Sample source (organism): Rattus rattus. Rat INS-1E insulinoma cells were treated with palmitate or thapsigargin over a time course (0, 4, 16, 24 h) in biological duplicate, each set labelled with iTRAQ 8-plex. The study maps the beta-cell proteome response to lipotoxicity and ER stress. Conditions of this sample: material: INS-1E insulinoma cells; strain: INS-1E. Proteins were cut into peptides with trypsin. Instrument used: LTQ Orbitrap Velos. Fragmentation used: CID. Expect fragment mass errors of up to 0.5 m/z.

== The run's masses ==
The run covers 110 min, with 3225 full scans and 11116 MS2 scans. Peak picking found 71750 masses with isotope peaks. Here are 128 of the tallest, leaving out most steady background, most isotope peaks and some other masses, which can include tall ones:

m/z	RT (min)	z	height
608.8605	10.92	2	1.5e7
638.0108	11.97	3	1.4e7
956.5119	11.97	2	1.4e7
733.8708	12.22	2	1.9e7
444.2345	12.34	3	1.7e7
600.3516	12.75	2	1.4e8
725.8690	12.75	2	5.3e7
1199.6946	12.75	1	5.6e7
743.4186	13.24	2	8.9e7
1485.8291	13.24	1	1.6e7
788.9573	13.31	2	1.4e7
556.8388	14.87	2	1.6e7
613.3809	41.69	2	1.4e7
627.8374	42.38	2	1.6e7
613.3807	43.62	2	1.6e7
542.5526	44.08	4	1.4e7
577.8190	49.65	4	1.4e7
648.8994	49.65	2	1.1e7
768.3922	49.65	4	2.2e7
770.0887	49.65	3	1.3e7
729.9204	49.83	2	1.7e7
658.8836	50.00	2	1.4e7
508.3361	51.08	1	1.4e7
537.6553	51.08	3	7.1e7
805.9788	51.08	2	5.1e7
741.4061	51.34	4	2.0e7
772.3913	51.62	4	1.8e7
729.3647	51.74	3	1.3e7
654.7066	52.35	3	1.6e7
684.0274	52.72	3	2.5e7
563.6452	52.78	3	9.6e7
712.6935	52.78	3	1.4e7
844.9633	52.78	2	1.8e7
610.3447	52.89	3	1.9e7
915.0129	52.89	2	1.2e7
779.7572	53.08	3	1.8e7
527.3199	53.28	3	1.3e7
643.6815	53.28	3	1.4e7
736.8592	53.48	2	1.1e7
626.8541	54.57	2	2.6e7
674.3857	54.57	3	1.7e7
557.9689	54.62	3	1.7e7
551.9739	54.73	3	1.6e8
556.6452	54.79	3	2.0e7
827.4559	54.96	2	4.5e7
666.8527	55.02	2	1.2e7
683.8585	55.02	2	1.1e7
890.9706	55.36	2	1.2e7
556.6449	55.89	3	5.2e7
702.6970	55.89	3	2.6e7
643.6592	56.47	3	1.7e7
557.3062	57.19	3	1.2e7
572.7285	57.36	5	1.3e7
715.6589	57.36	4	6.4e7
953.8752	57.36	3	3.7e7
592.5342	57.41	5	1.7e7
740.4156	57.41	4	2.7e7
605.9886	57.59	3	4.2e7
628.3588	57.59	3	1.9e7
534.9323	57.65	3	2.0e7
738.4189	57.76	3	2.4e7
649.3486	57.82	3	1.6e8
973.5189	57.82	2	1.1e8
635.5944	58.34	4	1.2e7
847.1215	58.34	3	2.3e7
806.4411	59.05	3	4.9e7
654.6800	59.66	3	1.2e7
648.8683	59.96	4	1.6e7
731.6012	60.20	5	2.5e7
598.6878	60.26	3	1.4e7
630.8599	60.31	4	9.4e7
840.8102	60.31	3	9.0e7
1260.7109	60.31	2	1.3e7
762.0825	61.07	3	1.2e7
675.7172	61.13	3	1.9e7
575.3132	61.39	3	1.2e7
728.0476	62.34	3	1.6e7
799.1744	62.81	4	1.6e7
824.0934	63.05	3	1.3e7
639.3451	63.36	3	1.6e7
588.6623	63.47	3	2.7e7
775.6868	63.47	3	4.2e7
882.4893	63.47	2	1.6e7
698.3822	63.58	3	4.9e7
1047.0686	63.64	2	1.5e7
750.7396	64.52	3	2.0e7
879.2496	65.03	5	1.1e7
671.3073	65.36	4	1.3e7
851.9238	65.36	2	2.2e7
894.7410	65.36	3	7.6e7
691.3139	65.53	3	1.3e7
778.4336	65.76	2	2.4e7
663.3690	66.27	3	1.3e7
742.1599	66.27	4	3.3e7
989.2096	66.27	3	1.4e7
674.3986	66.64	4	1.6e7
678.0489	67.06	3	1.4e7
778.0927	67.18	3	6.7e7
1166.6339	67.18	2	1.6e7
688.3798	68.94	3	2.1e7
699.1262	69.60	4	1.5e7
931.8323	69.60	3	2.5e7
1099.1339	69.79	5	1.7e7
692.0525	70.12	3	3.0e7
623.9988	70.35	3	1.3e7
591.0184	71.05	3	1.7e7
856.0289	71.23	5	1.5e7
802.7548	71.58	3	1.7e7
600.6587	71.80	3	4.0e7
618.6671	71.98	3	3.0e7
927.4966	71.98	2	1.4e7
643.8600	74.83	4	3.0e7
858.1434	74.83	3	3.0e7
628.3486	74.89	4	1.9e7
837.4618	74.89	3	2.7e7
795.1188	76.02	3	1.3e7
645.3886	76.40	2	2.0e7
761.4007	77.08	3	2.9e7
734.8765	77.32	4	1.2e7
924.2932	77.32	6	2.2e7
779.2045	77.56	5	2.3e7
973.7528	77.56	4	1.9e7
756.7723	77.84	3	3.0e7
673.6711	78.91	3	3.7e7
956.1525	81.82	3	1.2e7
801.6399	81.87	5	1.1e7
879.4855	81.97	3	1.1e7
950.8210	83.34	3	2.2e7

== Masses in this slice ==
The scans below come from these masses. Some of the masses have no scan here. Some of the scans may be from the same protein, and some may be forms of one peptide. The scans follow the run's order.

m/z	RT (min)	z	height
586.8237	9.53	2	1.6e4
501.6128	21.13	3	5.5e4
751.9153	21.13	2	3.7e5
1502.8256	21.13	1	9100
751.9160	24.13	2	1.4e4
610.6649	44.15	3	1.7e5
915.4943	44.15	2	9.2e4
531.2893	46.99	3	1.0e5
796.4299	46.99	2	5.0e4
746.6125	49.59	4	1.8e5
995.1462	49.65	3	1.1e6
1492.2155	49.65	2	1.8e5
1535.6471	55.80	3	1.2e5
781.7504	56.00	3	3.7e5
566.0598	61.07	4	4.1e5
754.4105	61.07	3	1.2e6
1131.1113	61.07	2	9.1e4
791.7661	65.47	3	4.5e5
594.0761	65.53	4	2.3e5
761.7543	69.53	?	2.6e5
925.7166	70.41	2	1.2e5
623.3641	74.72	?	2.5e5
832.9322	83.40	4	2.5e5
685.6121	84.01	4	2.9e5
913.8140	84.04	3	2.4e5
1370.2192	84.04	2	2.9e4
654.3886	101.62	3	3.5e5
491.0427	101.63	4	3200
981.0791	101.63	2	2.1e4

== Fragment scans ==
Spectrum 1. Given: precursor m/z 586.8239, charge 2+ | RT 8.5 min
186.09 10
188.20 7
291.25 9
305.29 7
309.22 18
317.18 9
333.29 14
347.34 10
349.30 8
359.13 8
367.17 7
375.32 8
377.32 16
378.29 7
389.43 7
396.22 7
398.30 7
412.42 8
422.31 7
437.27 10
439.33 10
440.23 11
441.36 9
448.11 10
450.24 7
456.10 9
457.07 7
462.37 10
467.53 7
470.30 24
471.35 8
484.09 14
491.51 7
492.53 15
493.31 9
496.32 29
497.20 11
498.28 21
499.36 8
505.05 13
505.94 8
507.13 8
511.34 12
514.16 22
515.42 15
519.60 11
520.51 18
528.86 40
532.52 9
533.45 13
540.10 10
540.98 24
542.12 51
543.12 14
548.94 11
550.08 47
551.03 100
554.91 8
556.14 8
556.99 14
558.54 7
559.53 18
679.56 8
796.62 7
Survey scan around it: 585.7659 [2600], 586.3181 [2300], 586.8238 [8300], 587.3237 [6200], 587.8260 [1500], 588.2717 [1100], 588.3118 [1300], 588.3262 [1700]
Assignment: no confident match

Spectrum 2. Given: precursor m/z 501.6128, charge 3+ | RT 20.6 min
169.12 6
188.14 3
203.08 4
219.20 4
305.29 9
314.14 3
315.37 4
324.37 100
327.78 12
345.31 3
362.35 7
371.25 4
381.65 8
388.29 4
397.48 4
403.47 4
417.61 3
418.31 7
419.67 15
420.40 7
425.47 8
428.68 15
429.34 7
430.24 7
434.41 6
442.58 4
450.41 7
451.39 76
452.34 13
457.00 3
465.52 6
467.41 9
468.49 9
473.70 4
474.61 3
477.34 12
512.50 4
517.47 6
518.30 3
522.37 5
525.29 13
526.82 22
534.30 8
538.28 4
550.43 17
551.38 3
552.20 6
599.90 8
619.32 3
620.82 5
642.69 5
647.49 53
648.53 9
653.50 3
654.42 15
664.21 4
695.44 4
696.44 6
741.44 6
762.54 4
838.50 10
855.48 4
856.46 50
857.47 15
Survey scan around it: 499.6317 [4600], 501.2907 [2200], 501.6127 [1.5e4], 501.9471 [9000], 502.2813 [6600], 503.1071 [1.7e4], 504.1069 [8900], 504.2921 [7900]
Assignment: [iTRAQ8plex]-GYESDPVK[iTRAQ8plex] (confidence 99%)
Protein: a variant or close relative of DNA topoisomerase 2-alpha (Top2a, P41516, Rattus norvegicus)
Fragment matches:
451.39 y(1)
550.43 y(2)
647.49 y(3)
324.37 y(3)^2
762.54 y(4)
381.65 y(4)^2
425.47 y(5)^2
525.29 b(2)
654.42 b(3)
327.78 b(3)^2
741.44 b(4)
371.25 b(4)^2
856.46 b(5)
428.68 b(5)^2
477.34 b(6)^2
526.82 b(7)^2
838.50 b(5)-H2O
419.67 b(5)-H2O^2
468.49 b(6)-H2O^2
452.34 y(1) isotope
551.38 y(2) isotope
648.53 y(3) isotope
857.47 b(5) isotope

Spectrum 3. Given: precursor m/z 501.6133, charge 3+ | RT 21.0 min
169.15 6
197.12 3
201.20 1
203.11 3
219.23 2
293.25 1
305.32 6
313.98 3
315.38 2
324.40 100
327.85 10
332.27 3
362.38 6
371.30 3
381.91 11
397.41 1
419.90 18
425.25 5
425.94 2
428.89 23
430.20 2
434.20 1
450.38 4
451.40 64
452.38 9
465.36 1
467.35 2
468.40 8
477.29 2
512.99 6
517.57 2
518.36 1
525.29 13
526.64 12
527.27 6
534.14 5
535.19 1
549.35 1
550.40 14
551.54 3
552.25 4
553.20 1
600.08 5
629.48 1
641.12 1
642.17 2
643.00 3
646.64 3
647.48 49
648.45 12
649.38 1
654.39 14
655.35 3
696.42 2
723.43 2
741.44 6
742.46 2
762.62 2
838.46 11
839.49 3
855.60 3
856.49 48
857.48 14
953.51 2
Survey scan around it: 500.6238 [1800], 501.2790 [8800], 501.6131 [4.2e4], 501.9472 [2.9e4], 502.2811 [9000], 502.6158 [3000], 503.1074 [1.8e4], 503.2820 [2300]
Same precursor as scan 2 and at about the same time. Recurring here: that scan's b(7)^2, y(1), y(2), y(3), y(3)^2, y(4), y(4)^2 and y(5)^2.
Assignment: [iTRAQ8plex]-GYESDPVK[iTRAQ8plex] (confidence 99%)
Protein: a variant or close relative of DNA topoisomerase 2-alpha (Top2a, P41516, Rattus norvegicus)
Fragment matches:
451.40 y(1)
550.40 y(2)
647.48 y(3)
324.40 y(3)^2
762.62 y(4)
381.91 y(4)^2
425.25 y(5)^2
525.29 b(2)
654.39 b(3)
327.85 b(3)^2
741.44 b(4)
371.30 b(4)^2
856.49 b(5)
428.89 b(5)^2
953.51 b(6)
477.29 b(6)^2
526.64 b(7)^2
838.46 b(5)-H2O
419.90 b(5)-H2O^2
468.40 b(6)-H2O^2
452.38 y(1) isotope
551.54 y(2) isotope
648.45 y(3) isotope
655.35 b(3) isotope
742.46 b(4) isotope
839.49 b(5)-H2O isotope
857.48 b(5) isotope

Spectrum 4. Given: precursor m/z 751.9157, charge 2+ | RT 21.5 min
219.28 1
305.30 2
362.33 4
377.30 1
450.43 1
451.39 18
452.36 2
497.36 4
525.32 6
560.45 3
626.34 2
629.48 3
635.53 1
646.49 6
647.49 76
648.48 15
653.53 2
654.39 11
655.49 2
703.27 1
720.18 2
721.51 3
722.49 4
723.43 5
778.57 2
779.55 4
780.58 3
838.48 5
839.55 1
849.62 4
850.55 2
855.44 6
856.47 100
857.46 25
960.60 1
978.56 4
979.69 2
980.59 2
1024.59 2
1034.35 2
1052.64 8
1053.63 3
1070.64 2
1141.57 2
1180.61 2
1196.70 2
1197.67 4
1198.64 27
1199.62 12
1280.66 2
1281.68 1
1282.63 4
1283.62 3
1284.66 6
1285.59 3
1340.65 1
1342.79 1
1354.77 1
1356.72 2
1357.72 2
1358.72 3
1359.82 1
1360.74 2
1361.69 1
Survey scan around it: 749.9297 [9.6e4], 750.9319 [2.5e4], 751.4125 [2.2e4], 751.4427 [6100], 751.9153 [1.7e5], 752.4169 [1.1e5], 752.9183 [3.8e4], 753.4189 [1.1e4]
The same neutral mass as scan 2, at another charge. Shared peaks include that scan's b(2), b(3), b(5), y(1) and y(3).
Assignment: [iTRAQ8plex]-GYESDPVK[iTRAQ8plex] (confidence 99%)
Protein: a variant or close relative of DNA topoisomerase 2-alpha (Top2a, P41516, Rattus norvegicus)
Fragment matches:
451.39 y(1)
647.49 y(3)
849.62 y(5)
978.56 y(6)
362.33 b(1)
525.32 b(2)
654.39 b(3)
856.47 b(5)
1052.64 b(7)
629.48 y(3)-H2O
723.43 b(4)-H2O
838.48 b(5)-H2O
497.36 a(2)
1024.59 a(7)
452.36 y(1) isotope
648.48 y(3) isotope
655.49 b(3) isotope
839.55 b(5)-H2O isotope
850.55 y(5) isotope
857.46 b(5) isotope
979.69 y(6) isotope
1053.63 b(7) isotope

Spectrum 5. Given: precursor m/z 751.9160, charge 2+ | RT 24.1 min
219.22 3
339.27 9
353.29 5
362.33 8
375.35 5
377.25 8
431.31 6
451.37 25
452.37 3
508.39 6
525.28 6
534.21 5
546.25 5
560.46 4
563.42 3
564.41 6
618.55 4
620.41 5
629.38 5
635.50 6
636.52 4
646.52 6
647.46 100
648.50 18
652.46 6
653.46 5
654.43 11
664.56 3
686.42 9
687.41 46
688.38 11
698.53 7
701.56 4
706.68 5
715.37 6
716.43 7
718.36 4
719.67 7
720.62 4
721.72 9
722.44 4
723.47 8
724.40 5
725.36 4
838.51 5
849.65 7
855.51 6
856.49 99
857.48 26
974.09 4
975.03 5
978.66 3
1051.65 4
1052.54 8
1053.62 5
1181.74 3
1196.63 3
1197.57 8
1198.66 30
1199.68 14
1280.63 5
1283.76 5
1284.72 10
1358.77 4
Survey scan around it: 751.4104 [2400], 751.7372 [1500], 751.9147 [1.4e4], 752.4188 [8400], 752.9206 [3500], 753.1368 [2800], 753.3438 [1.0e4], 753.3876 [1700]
Same precursor as scan 4, but 3 min later. The peaks in common include that scan's b(2), b(3), b(5), b(7), y(1), y(3), y(5) and y(6).
Assignment: [iTRAQ8plex]-GYESDPVK[iTRAQ8plex] (confidence 99%)
Protein: a variant or close relative of DNA topoisomerase 2-alpha (Top2a, P41516, Rattus norvegicus)
Fragment matches:
451.37 y(1)
647.46 y(3)
849.65 y(5)
978.66 y(6)
362.33 b(1)
525.28 b(2)
654.43 b(3)
856.49 b(5)
1052.54 b(7)
723.47 b(4)-H2O
838.51 b(5)-H2O
452.37 y(1) isotope
648.50 y(3) isotope
857.48 b(5) isotope
1053.62 b(7) isotope

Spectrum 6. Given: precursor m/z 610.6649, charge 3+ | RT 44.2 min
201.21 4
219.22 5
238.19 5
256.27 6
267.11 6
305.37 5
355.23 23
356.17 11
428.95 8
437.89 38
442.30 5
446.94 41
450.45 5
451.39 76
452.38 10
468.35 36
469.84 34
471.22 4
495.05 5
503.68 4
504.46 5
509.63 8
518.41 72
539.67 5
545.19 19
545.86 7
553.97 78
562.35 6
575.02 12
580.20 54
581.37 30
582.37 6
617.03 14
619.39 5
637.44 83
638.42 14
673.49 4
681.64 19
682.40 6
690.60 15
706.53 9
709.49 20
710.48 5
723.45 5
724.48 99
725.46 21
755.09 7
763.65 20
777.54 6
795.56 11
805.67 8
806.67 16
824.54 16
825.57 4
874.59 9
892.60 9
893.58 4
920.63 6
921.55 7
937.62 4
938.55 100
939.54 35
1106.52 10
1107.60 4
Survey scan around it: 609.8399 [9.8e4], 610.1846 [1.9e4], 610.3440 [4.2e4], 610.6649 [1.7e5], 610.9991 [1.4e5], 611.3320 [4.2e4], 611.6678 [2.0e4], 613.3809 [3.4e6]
Assignment: [iTRAQ8plex]-YLQDNPASGEK[iTRAQ8plex] (confidence 99%)
Protein: Lanosterol 14-alpha demethylase (Cyp51a1, Q64654, Rattus norvegicus)
Fragment matches:
451.39 y(1)
637.44 y(3)
724.48 y(4)
795.56 y(5)
892.60 y(6)
446.94 y(6)^2
468.35 b(1)
709.49 b(3)
355.23 b(3)^2
824.54 b(4)
938.55 b(5)
469.84 b(5)^2
518.41 b(6)^2
1106.52 b(7)
553.97 b(7)^2
690.60 b(10)^2
562.35 y(2)-H2O
619.39 y(3)-H2O
706.53 y(4)-H2O
777.54 y(5)-H2O
874.59 y(6)-H2O
920.63 b(5)-H2O
921.55 b(5)-NH3
617.03 b(9)-H2O^2 or y(9)-NH3^2
681.64 b(10)-H2O^2 or y(10)^2
452.38 y(1) isotope
638.42 y(3) isotope
710.48 b(3) isotope
725.46 y(4) isotope
825.57 b(4) isotope
893.58 y(6) isotope
939.54 b(5) isotope
1107.60 b(7) isotope

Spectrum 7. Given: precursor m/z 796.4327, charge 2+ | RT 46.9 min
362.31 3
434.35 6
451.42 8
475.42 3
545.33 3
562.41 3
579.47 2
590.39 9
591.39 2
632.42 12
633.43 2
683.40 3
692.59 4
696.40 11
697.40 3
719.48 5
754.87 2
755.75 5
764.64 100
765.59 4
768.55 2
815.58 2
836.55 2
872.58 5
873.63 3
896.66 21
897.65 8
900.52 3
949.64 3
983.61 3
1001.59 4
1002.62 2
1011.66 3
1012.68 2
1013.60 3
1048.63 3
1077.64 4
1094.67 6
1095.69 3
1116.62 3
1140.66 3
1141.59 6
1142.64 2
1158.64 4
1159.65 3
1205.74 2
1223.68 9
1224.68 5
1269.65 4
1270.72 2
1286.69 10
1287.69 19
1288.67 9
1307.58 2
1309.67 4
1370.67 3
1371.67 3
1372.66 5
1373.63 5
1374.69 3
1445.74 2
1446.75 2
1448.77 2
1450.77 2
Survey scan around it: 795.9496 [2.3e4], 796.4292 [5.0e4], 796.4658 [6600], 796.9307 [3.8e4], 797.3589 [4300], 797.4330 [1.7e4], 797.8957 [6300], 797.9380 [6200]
Assignment: [iTRAQ8plex]-EM[Oxidation]DGFLQK[iTRAQ8plex] (confidence 99%)
Protein: Phosphomannomutase (Pmm2, B5DF46, Rattus norvegicus)
Fragment matches:
451.42 y(1)
579.47 y(2)
692.59 y(3)
896.66 y(5)
1011.66 y(6)
1158.64 y(7)
696.40 b(3)
900.52 b(5)
1013.60 b(6)
1141.59 b(7)
562.41 y(2)-NH3
1140.66 y(7)-H2O
697.40 b(3) isotope
897.65 y(5) isotope
1012.68 y(6) isotope
1142.64 b(7) isotope
1159.65 y(7) isotope

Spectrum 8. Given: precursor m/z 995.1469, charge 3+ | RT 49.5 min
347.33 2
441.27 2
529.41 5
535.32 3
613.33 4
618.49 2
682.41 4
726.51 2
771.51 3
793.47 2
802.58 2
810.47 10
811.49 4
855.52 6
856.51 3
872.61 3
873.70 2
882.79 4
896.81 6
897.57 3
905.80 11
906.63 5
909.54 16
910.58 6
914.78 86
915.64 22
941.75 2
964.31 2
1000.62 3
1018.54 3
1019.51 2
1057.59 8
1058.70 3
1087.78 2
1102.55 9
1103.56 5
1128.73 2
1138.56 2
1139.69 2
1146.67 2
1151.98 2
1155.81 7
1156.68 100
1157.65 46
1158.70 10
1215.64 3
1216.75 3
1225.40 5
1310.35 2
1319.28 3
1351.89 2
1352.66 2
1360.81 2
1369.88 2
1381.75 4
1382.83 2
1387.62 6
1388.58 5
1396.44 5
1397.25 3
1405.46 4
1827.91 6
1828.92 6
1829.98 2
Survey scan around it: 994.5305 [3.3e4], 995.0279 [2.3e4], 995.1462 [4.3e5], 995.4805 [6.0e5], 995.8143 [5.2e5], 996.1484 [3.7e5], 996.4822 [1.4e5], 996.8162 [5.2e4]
Assignment: [iTRAQ8plex]-TTTYTQGVPQSQGDLEYQM[Oxidation]STTAR (confidence 99%)
Protein: Junction plakoglobin (Jup, Q6P0K8, Rattus norvegicus)
Fragment matches:
347.33 y(3)
535.32 y(5)
682.41 y(6)
810.47 y(7)
1102.55 y(9)
1215.64 y(10)
1387.62 y(12)
1827.91 y(16)
914.78 y(16)^2
771.51 b(4)
872.61 b(5)
1000.62 b(6)
1057.59 b(7)
1156.68 b(8)
1381.75 b(10)
941.75 b(15)^2
1087.78 b(17)^2
1319.28 b(21)^2
1369.88 b(22)^2
1405.46 b(23)^2
1138.56 b(8)-H2O
1310.35 b(21)-H2O^2
905.80 y(16)-H2O^2 or y(16)-NH3^2
811.49 y(7) isotope
873.70 b(5) isotope
1058.70 b(7) isotope
1103.56 y(9) isotope
1157.65 b(8) isotope
1216.75 y(10) isotope
1382.83 b(10) isotope
1388.58 y(12) isotope
1828.92 y(16) isotope

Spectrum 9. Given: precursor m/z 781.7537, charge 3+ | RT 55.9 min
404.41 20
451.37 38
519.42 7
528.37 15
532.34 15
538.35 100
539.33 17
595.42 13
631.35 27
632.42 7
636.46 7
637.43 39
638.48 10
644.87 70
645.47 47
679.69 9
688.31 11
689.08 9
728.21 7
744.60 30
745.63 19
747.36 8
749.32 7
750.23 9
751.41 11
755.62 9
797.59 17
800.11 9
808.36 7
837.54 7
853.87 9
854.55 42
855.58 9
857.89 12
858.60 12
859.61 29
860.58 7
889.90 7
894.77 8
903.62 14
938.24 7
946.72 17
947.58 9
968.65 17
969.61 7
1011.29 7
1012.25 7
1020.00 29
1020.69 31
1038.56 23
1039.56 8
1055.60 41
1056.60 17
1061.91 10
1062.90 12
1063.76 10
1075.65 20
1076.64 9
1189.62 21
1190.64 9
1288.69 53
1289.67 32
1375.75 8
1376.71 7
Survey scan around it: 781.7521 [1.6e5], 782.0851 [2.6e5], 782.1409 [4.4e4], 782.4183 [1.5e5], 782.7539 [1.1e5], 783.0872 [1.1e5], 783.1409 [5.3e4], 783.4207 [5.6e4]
Assignment: [iTRAQ8plex]-VQVLDSENVSNGC[Carbamidomethyl]VSK[iTRAQ8plex] (confidence 99%)
Protein: Isoform 5a of Paired box protein Pax-6 (Pax6, P63016-2, Rattus norvegicus) (or a close relative)
Fragment matches:
451.37 y(1)
538.35 y(2)
637.43 y(3)
797.59 y(4)
854.55 y(5)
968.65 y(6)
1055.60 y(7)
528.37 y(7)^2
404.41 b(1)
532.34 b(2)
631.35 b(3)
744.60 b(4)
859.61 b(5)
946.72 b(6)
1075.65 b(7)
1189.62 b(8)
595.42 b(8)^2
1288.69 b(9)
644.87 b(9)^2
1375.75 b(10)
688.31 b(10)^2
853.87 b(13)^2
903.62 b(14)^2
837.54 y(5)-NH3
1038.56 y(7)-NH3
679.69 b(10)-H2O^2
894.77 b(14)-H2O^2
938.24 b(15)-H2O^2
539.33 y(2) isotope
632.42 b(3) isotope
638.48 y(3) isotope
855.58 y(5) isotope
860.58 b(5) isotope
947.58 b(6) isotope
969.61 y(6) isotope
1039.56 y(7)-NH3 isotope
1056.60 y(7) isotope
1076.64 b(7) isotope
1190.64 b(8) isotope
1289.67 b(9) isotope
1376.71 b(10) isotope

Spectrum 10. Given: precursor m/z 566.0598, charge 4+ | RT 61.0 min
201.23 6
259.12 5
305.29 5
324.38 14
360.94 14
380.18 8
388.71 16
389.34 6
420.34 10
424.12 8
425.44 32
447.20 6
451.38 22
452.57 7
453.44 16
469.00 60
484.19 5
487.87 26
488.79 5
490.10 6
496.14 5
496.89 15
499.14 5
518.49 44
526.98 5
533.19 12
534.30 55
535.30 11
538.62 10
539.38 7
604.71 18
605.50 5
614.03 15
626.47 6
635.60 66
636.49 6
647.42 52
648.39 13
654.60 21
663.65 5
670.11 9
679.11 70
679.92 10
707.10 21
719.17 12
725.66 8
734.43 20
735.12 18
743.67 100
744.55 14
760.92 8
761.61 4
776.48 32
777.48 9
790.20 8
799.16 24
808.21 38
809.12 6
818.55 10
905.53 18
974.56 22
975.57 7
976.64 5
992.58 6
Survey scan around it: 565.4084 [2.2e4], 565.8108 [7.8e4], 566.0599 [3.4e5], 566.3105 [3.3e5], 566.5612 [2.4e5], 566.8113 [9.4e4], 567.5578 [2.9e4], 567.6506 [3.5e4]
Assignment: [iTRAQ8plex]-DNLEESFSVSELRK[iTRAQ8plex] (confidence 99%)
Protein: Endoribonuclease LACTB2 (Lactb2, Q561R9, Rattus norvegicus)
Fragment matches:
451.38 y(1)
360.94 y(3)^2
425.44 y(4)^2
469.00 y(5)^2
518.49 y(6)^2
635.60 y(8)^2
679.11 y(9)^2
743.67 y(10)^2
808.21 y(11)^2
420.34 b(1)
534.30 b(2)
647.42 b(3)
324.38 b(3)^2
776.48 b(4)
905.53 b(5)
992.58 b(6)
614.03 b(8)^2
707.10 b(10)^2
626.47 y(8)-H2O^2
670.11 y(9)-H2O^2
734.43 y(10)-H2O^2
799.16 y(11)-H2O^2
974.56 b(6)-H2O
654.60 b(9)-H2O^2
452.57 y(1) isotope
535.30 b(2) isotope
648.39 b(3) isotope
777.48 b(4) isotope

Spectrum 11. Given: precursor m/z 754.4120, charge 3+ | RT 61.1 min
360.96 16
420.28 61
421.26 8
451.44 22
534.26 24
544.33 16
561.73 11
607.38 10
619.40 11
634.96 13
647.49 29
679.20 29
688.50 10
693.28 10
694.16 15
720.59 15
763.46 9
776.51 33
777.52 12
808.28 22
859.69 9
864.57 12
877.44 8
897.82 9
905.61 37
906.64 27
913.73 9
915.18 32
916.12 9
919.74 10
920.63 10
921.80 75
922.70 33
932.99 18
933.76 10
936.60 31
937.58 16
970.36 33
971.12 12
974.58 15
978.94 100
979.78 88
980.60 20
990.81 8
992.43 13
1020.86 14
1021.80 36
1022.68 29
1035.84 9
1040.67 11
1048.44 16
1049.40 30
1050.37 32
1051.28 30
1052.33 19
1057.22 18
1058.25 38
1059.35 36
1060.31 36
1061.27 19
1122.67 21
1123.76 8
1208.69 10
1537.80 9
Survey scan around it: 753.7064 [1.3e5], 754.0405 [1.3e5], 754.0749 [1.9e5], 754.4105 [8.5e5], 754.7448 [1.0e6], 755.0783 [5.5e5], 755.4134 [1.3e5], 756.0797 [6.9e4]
The same neutral mass as scan 10, at another charge and at about the same time. The peaks in common include scan 10's b(3), b(4), b(5), b(6), y(1), y(3)^2, y(9)^2 and y(11)^2.
Assignment: [iTRAQ8plex]-DNLEESFSVSELRK[iTRAQ8plex] (confidence 99%)
Protein: Endoribonuclease LACTB2 (Lactb2, Q561R9, Rattus norvegicus)
Fragment matches:
451.44 y(1)
607.38 y(2)
720.59 y(3)
360.96 y(3)^2
936.60 y(5)
1035.84 y(6)
1122.67 y(7)
679.20 y(9)^2
808.28 y(11)^2
864.57 y(12)^2
921.80 y(13)^2
420.28 b(1)
534.26 b(2)
647.49 b(3)
776.51 b(4)
905.61 b(5)
992.43 b(6)
974.58 b(6)-H2O
619.40 a(3)
421.26 b(1) isotope
777.52 b(4) isotope
906.64 b(5) isotope
937.58 y(5) isotope
1123.76 y(7) isotope

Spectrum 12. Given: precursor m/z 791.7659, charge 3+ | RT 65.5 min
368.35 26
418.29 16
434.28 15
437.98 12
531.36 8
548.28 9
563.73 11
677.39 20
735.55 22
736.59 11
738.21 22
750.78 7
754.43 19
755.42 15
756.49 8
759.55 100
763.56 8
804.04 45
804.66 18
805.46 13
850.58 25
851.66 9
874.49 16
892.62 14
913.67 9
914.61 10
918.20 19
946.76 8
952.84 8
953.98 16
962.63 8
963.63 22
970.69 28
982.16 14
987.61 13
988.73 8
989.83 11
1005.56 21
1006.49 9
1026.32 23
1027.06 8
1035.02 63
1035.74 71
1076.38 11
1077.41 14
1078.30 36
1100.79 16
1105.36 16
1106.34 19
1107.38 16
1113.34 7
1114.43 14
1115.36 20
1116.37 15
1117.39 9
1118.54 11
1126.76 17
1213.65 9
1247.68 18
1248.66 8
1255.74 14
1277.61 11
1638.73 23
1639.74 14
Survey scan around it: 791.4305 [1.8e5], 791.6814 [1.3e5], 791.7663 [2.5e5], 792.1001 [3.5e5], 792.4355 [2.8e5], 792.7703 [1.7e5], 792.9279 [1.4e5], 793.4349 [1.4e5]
Assignment: [iTRAQ8plex]-ENEQSLLEYLDK[iTRAQ8plex]QR (confidence 99%)
Protein: DNA mismatch repair protein (Msh6, D4A0U9, Rattus norvegicus)
Fragment matches:
735.55 y(3)
368.35 y(3)^2
850.58 y(4)
963.63 y(5)
1126.76 y(6)
1255.74 y(7)
913.67 y(12)^2
970.69 y(13)^2
434.28 b(1)
548.28 b(2)
677.39 b(3)
892.62 b(5)
1005.56 b(6)
1118.54 b(7)
1247.68 b(8)
1638.73 b(11)
1035.74 b(12)^2
531.36 b(2)-NH3
874.49 b(5)-H2O
987.61 b(6)-H2O
1027.06 b(12)-H2O^2
736.59 y(3) isotope
851.66 y(4) isotope
988.73 b(6)-H2O isotope
1006.49 b(6) isotope
1248.66 b(8) isotope
1639.74 b(11) isotope

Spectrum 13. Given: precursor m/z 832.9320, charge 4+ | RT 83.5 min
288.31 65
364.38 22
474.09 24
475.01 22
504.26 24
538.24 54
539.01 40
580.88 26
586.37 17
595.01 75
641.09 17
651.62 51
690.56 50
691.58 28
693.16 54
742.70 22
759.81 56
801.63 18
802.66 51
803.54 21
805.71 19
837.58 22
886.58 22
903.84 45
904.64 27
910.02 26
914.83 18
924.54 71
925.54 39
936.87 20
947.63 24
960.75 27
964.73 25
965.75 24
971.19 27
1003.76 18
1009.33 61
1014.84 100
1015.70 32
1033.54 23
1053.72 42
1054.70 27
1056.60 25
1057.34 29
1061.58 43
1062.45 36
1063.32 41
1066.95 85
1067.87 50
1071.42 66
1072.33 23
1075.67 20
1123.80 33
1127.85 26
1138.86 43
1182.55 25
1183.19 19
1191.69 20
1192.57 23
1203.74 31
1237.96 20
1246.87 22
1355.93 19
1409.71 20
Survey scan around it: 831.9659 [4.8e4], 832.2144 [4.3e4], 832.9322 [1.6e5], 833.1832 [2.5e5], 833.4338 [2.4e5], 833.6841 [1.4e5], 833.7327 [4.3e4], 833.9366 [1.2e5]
Assignment: [iTRAQ8plex]-NNREEQIITVFRDNLEESFSVSELR (confidence 99%)
Protein: Endoribonuclease LACTB2 (Lactb2, Q561R9, Rattus norvegicus)
Fragment matches:
288.31 y(2)
504.26 y(4)
690.56 y(6)
837.58 y(7)
924.54 y(8)
1053.72 y(9)
1182.55 y(10)
1409.71 y(12)
914.83 y(15)^2
1014.84 y(17)^2
1071.42 y(18)^2
1127.85 y(19)^2
1191.69 y(20)^2
971.19 y(24)^3
947.63 b(5)
1075.67 b(6)
538.24 b(6)^2
595.01 b(7)^2
651.62 b(8)^2
960.75 b(13)^2
641.09 b(13)^3
1138.86 b(16)^2
759.81 b(16)^3
802.66 b(17)^3
1246.87 b(18)^2
1237.96 b(18)-H2O^2
691.58 y(6) isotope
925.54 y(8) isotope
1054.70 y(9) isotope

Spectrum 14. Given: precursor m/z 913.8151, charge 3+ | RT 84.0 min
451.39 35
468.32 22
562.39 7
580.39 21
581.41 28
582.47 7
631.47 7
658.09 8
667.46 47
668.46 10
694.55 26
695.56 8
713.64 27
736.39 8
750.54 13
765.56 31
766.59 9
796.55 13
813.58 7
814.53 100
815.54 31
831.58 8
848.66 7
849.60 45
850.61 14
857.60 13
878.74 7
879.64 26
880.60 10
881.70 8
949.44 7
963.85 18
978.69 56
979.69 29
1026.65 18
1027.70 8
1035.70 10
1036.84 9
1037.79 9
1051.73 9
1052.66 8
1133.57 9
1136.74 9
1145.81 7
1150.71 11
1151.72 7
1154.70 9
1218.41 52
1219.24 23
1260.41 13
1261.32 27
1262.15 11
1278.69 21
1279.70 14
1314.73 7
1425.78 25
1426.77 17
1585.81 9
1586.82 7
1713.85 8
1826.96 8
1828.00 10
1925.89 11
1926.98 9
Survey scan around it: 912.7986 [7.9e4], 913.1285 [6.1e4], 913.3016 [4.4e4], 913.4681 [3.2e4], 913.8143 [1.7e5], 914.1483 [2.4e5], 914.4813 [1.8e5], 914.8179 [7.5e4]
Assignment: [iTRAQ8plex]-YILANVGDQFC[Carbamidomethyl]QLVM[Oxidation]SEK[iTRAQ8plex] (confidence 99%)
Protein: Lysine-specific demethylase (Kdm3b, A0A8I5ZXX2, Rattus norvegicus)
Fragment matches:
451.39 y(1)
580.39 y(2)
667.46 y(3)
814.53 y(4)
1026.65 y(6)
1154.70 y(7)
1314.73 y(8)
658.09 y(8)^2
468.32 b(1)
581.41 b(2)
694.55 b(3)
765.56 b(4)
879.64 b(5)
978.69 b(6)
1035.70 b(7)
1150.71 b(8)
1278.69 b(9)
1425.78 b(10)
713.64 b(10)^2
1585.81 b(11)
1713.85 b(12)
857.60 b(12)^2
1826.96 b(13)
963.85 b(14)^2
562.39 y(2)-H2O
796.55 y(4)-H2O
848.66 b(12)-H2O^2
1136.74 y(17)^2 or y(7)-H2O
582.47 b(2) isotope
668.46 y(3) isotope
695.56 b(3) isotope
766.59 b(4) isotope
815.54 y(4) isotope
880.60 b(5) isotope
979.69 b(6) isotope
1027.70 y(6) isotope
1151.72 b(8) isotope
1279.70 b(9) isotope
1426.77 b(10) isotope
1586.82 b(11) isotope
1828.00 b(13) isotope

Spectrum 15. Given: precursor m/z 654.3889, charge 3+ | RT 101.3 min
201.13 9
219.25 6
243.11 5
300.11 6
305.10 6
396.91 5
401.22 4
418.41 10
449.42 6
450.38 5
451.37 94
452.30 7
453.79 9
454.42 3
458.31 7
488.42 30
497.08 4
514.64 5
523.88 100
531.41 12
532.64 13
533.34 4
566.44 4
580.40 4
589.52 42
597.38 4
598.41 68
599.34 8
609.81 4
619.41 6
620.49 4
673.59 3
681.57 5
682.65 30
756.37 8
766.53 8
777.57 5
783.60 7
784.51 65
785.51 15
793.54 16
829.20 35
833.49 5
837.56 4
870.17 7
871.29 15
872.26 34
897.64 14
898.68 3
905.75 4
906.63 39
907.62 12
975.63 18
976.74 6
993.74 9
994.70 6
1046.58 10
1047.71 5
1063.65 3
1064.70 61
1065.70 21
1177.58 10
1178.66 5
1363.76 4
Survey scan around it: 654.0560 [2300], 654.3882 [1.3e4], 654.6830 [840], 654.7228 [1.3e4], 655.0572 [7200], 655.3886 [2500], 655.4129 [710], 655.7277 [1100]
Assignment: [iTRAQ8plex]-IIDFLSALEGFK[iTRAQ8plex] (confidence 99%)
Protein: DNA mismatch repair protein (Msh6, D4A0U9, Rattus norvegicus)
Fragment matches:
451.37 y(1)
598.41 y(2)
784.51 y(4)
897.64 y(5)
449.42 y(5)^2
418.41 b(1)
531.41 b(2)
793.54 b(4)
906.63 b(5)
453.79 b(5)^2
993.74 b(6)
1064.70 b(7)
532.64 b(7)^2
589.52 b(8)^2
1363.76 b(10)
682.65 b(10)^2
756.37 b(11)^2
766.53 y(4)-H2O
975.63 b(6)-H2O
488.42 b(6)-H2O^2
1046.58 b(7)-H2O
523.88 b(7)-H2O^2
673.59 b(10)-H2O^2
452.30 y(1) isotope
599.34 y(2) isotope
785.51 y(4) isotope
898.68 y(5) isotope
907.62 b(5) isotope
976.74 b(6)-H2O isotope
994.70 b(6) isotope
1047.71 b(7)-H2O isotope
1065.70 b(7) isotope

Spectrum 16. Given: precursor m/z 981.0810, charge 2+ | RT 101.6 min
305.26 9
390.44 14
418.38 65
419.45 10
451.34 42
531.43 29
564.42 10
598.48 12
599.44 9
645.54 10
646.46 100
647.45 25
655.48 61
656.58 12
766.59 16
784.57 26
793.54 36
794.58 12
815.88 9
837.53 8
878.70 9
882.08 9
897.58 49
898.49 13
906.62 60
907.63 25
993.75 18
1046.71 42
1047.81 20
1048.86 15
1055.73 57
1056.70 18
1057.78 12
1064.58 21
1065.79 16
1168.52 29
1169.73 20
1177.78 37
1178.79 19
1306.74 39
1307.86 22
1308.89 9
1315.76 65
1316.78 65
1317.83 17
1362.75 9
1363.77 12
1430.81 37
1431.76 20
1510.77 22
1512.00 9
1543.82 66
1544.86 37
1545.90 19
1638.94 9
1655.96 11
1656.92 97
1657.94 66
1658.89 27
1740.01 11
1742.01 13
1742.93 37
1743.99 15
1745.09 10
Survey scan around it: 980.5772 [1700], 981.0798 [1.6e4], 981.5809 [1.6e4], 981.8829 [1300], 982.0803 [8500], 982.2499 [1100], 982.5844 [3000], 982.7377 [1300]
The same neutral mass as scan 15, at another charge and at about the same time. The peaks in common include scan 15's b(5), b(6), b(7), b(10), y(1), y(2), y(4) and y(5).
Assignment: [iTRAQ8plex]-IIDFLSALEGFK[iTRAQ8plex] (confidence 99%)
Protein: DNA mismatch repair protein (Msh6, D4A0U9, Rattus norvegicus)
Fragment matches:
451.34 y(1)
598.48 y(2)
655.48 y(3)
784.57 y(4)
897.58 y(5)
1055.73 y(7)
1315.76 y(9)
1430.81 y(10)
1543.82 y(11)
418.38 b(1)
531.43 b(2)
646.46 b(3)
793.54 b(4)
906.62 b(5)
993.75 b(6)
1064.58 b(7)
1177.78 b(8)
1306.74 b(9)
1363.77 b(10)
1510.77 b(11)
1046.71 b(7)-H2O
390.44 a(1)
878.70 a(5)
419.45 b(1) isotope
647.45 b(3) isotope
656.58 y(3) isotope
794.58 b(4) isotope
898.49 y(5) isotope
907.63 b(5) isotope
1047.81 b(7)-H2O isotope
1056.70 y(7) isotope
1178.79 b(8) isotope
1307.86 b(9) isotope
1316.78 y(9) isotope
1431.76 y(10) isotope
1544.86 y(11) isotope

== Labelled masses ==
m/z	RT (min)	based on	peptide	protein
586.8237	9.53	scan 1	unknown	-
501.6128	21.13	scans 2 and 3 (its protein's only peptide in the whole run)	[iTRAQ8plex]-GYESDPVK[iTRAQ8plex]	a variant or close relative of Top2a (rests on one peptide)
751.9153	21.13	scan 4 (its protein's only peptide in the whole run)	[iTRAQ8plex]-GYESDPVK[iTRAQ8plex]	a variant or close relative of Top2a (rests on one peptide)
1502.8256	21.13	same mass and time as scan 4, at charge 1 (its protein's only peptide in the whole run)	[iTRAQ8plex]-GYESDPVK[iTRAQ8plex]	a variant or close relative of Top2a (rests on one peptide)
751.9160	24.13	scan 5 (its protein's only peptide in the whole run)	[iTRAQ8plex]-GYESDPVK[iTRAQ8plex]	a variant or close relative of Top2a (rests on one peptide)
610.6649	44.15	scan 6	[iTRAQ8plex]-YLQDNPASGEK[iTRAQ8plex]	Cyp51a1
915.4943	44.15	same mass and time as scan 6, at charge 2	[iTRAQ8plex]-YLQDNPASGEK[iTRAQ8plex]	Cyp51a1
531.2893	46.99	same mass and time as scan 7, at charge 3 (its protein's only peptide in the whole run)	[iTRAQ8plex]-EM[Oxidation]DGFLQK[iTRAQ8plex]	Pmm2 (rests on one peptide)
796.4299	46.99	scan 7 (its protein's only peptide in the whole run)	[iTRAQ8plex]-EM[Oxidation]DGFLQK[iTRAQ8plex]	Pmm2 (rests on one peptide)
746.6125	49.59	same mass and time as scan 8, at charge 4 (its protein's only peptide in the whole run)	[iTRAQ8plex]-TTTYTQGVPQSQGDLEYQM[Oxidation]STTAR	Jup (rests on one peptide)
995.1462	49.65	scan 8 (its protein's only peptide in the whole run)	[iTRAQ8plex]-TTTYTQGVPQSQGDLEYQM[Oxidation]STTAR	Jup (rests on one peptide)
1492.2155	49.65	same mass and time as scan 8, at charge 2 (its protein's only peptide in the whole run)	[iTRAQ8plex]-TTTYTQGVPQSQGDLEYQM[Oxidation]STTAR	Jup (rests on one peptide)
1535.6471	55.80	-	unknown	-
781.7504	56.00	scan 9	[iTRAQ8plex]-VQVLDSENVSNGC[Carbamidomethyl]VSK[iTRAQ8plex]	Pax6 (or a close relative)
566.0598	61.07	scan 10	[iTRAQ8plex]-DNLEESFSVSELRK[iTRAQ8plex]	Lactb2
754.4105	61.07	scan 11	[iTRAQ8plex]-DNLEESFSVSELRK[iTRAQ8plex]	Lactb2
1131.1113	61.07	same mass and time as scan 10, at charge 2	[iTRAQ8plex]-DNLEESFSVSELRK[iTRAQ8plex]	Lactb2
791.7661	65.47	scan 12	[iTRAQ8plex]-ENEQSLLEYLDK[iTRAQ8plex]QR	Msh6
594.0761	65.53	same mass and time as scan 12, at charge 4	[iTRAQ8plex]-ENEQSLLEYLDK[iTRAQ8plex]QR	Msh6
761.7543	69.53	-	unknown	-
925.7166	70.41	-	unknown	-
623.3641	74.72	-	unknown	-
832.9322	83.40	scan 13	[iTRAQ8plex]-NNREEQIITVFRDNLEESFSVSELR	Lactb2
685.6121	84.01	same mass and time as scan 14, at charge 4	[iTRAQ8plex]-YILANVGDQFC[Carbamidomethyl]QLVM[Oxidation]SEK[iTRAQ8plex]	Kdm3b
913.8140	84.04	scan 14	[iTRAQ8plex]-YILANVGDQFC[Carbamidomethyl]QLVM[Oxidation]SEK[iTRAQ8plex]	Kdm3b
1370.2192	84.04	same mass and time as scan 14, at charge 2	[iTRAQ8plex]-YILANVGDQFC[Carbamidomethyl]QLVM[Oxidation]SEK[iTRAQ8plex]	Kdm3b
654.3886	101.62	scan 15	[iTRAQ8plex]-IIDFLSALEGFK[iTRAQ8plex]	Msh6
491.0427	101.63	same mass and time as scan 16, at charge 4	[iTRAQ8plex]-IIDFLSALEGFK[iTRAQ8plex]	Msh6
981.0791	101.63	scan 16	[iTRAQ8plex]-IIDFLSALEGFK[iTRAQ8plex]	Msh6

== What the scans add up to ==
- Scans 10, 11 and 13: 2 peptides of Endoribonuclease LACTB2 (Lactb2, Q561R9, Rattus norvegicus). These scans cover residues 218-243 of its 288 residues.
- Scans 12, 15 and 16: 2 peptides of DNA mismatch repair protein (Msh6, D4A0U9, Rattus norvegicus). These scans cover residues 935-946 and 1026-1039 of its 1441 residues.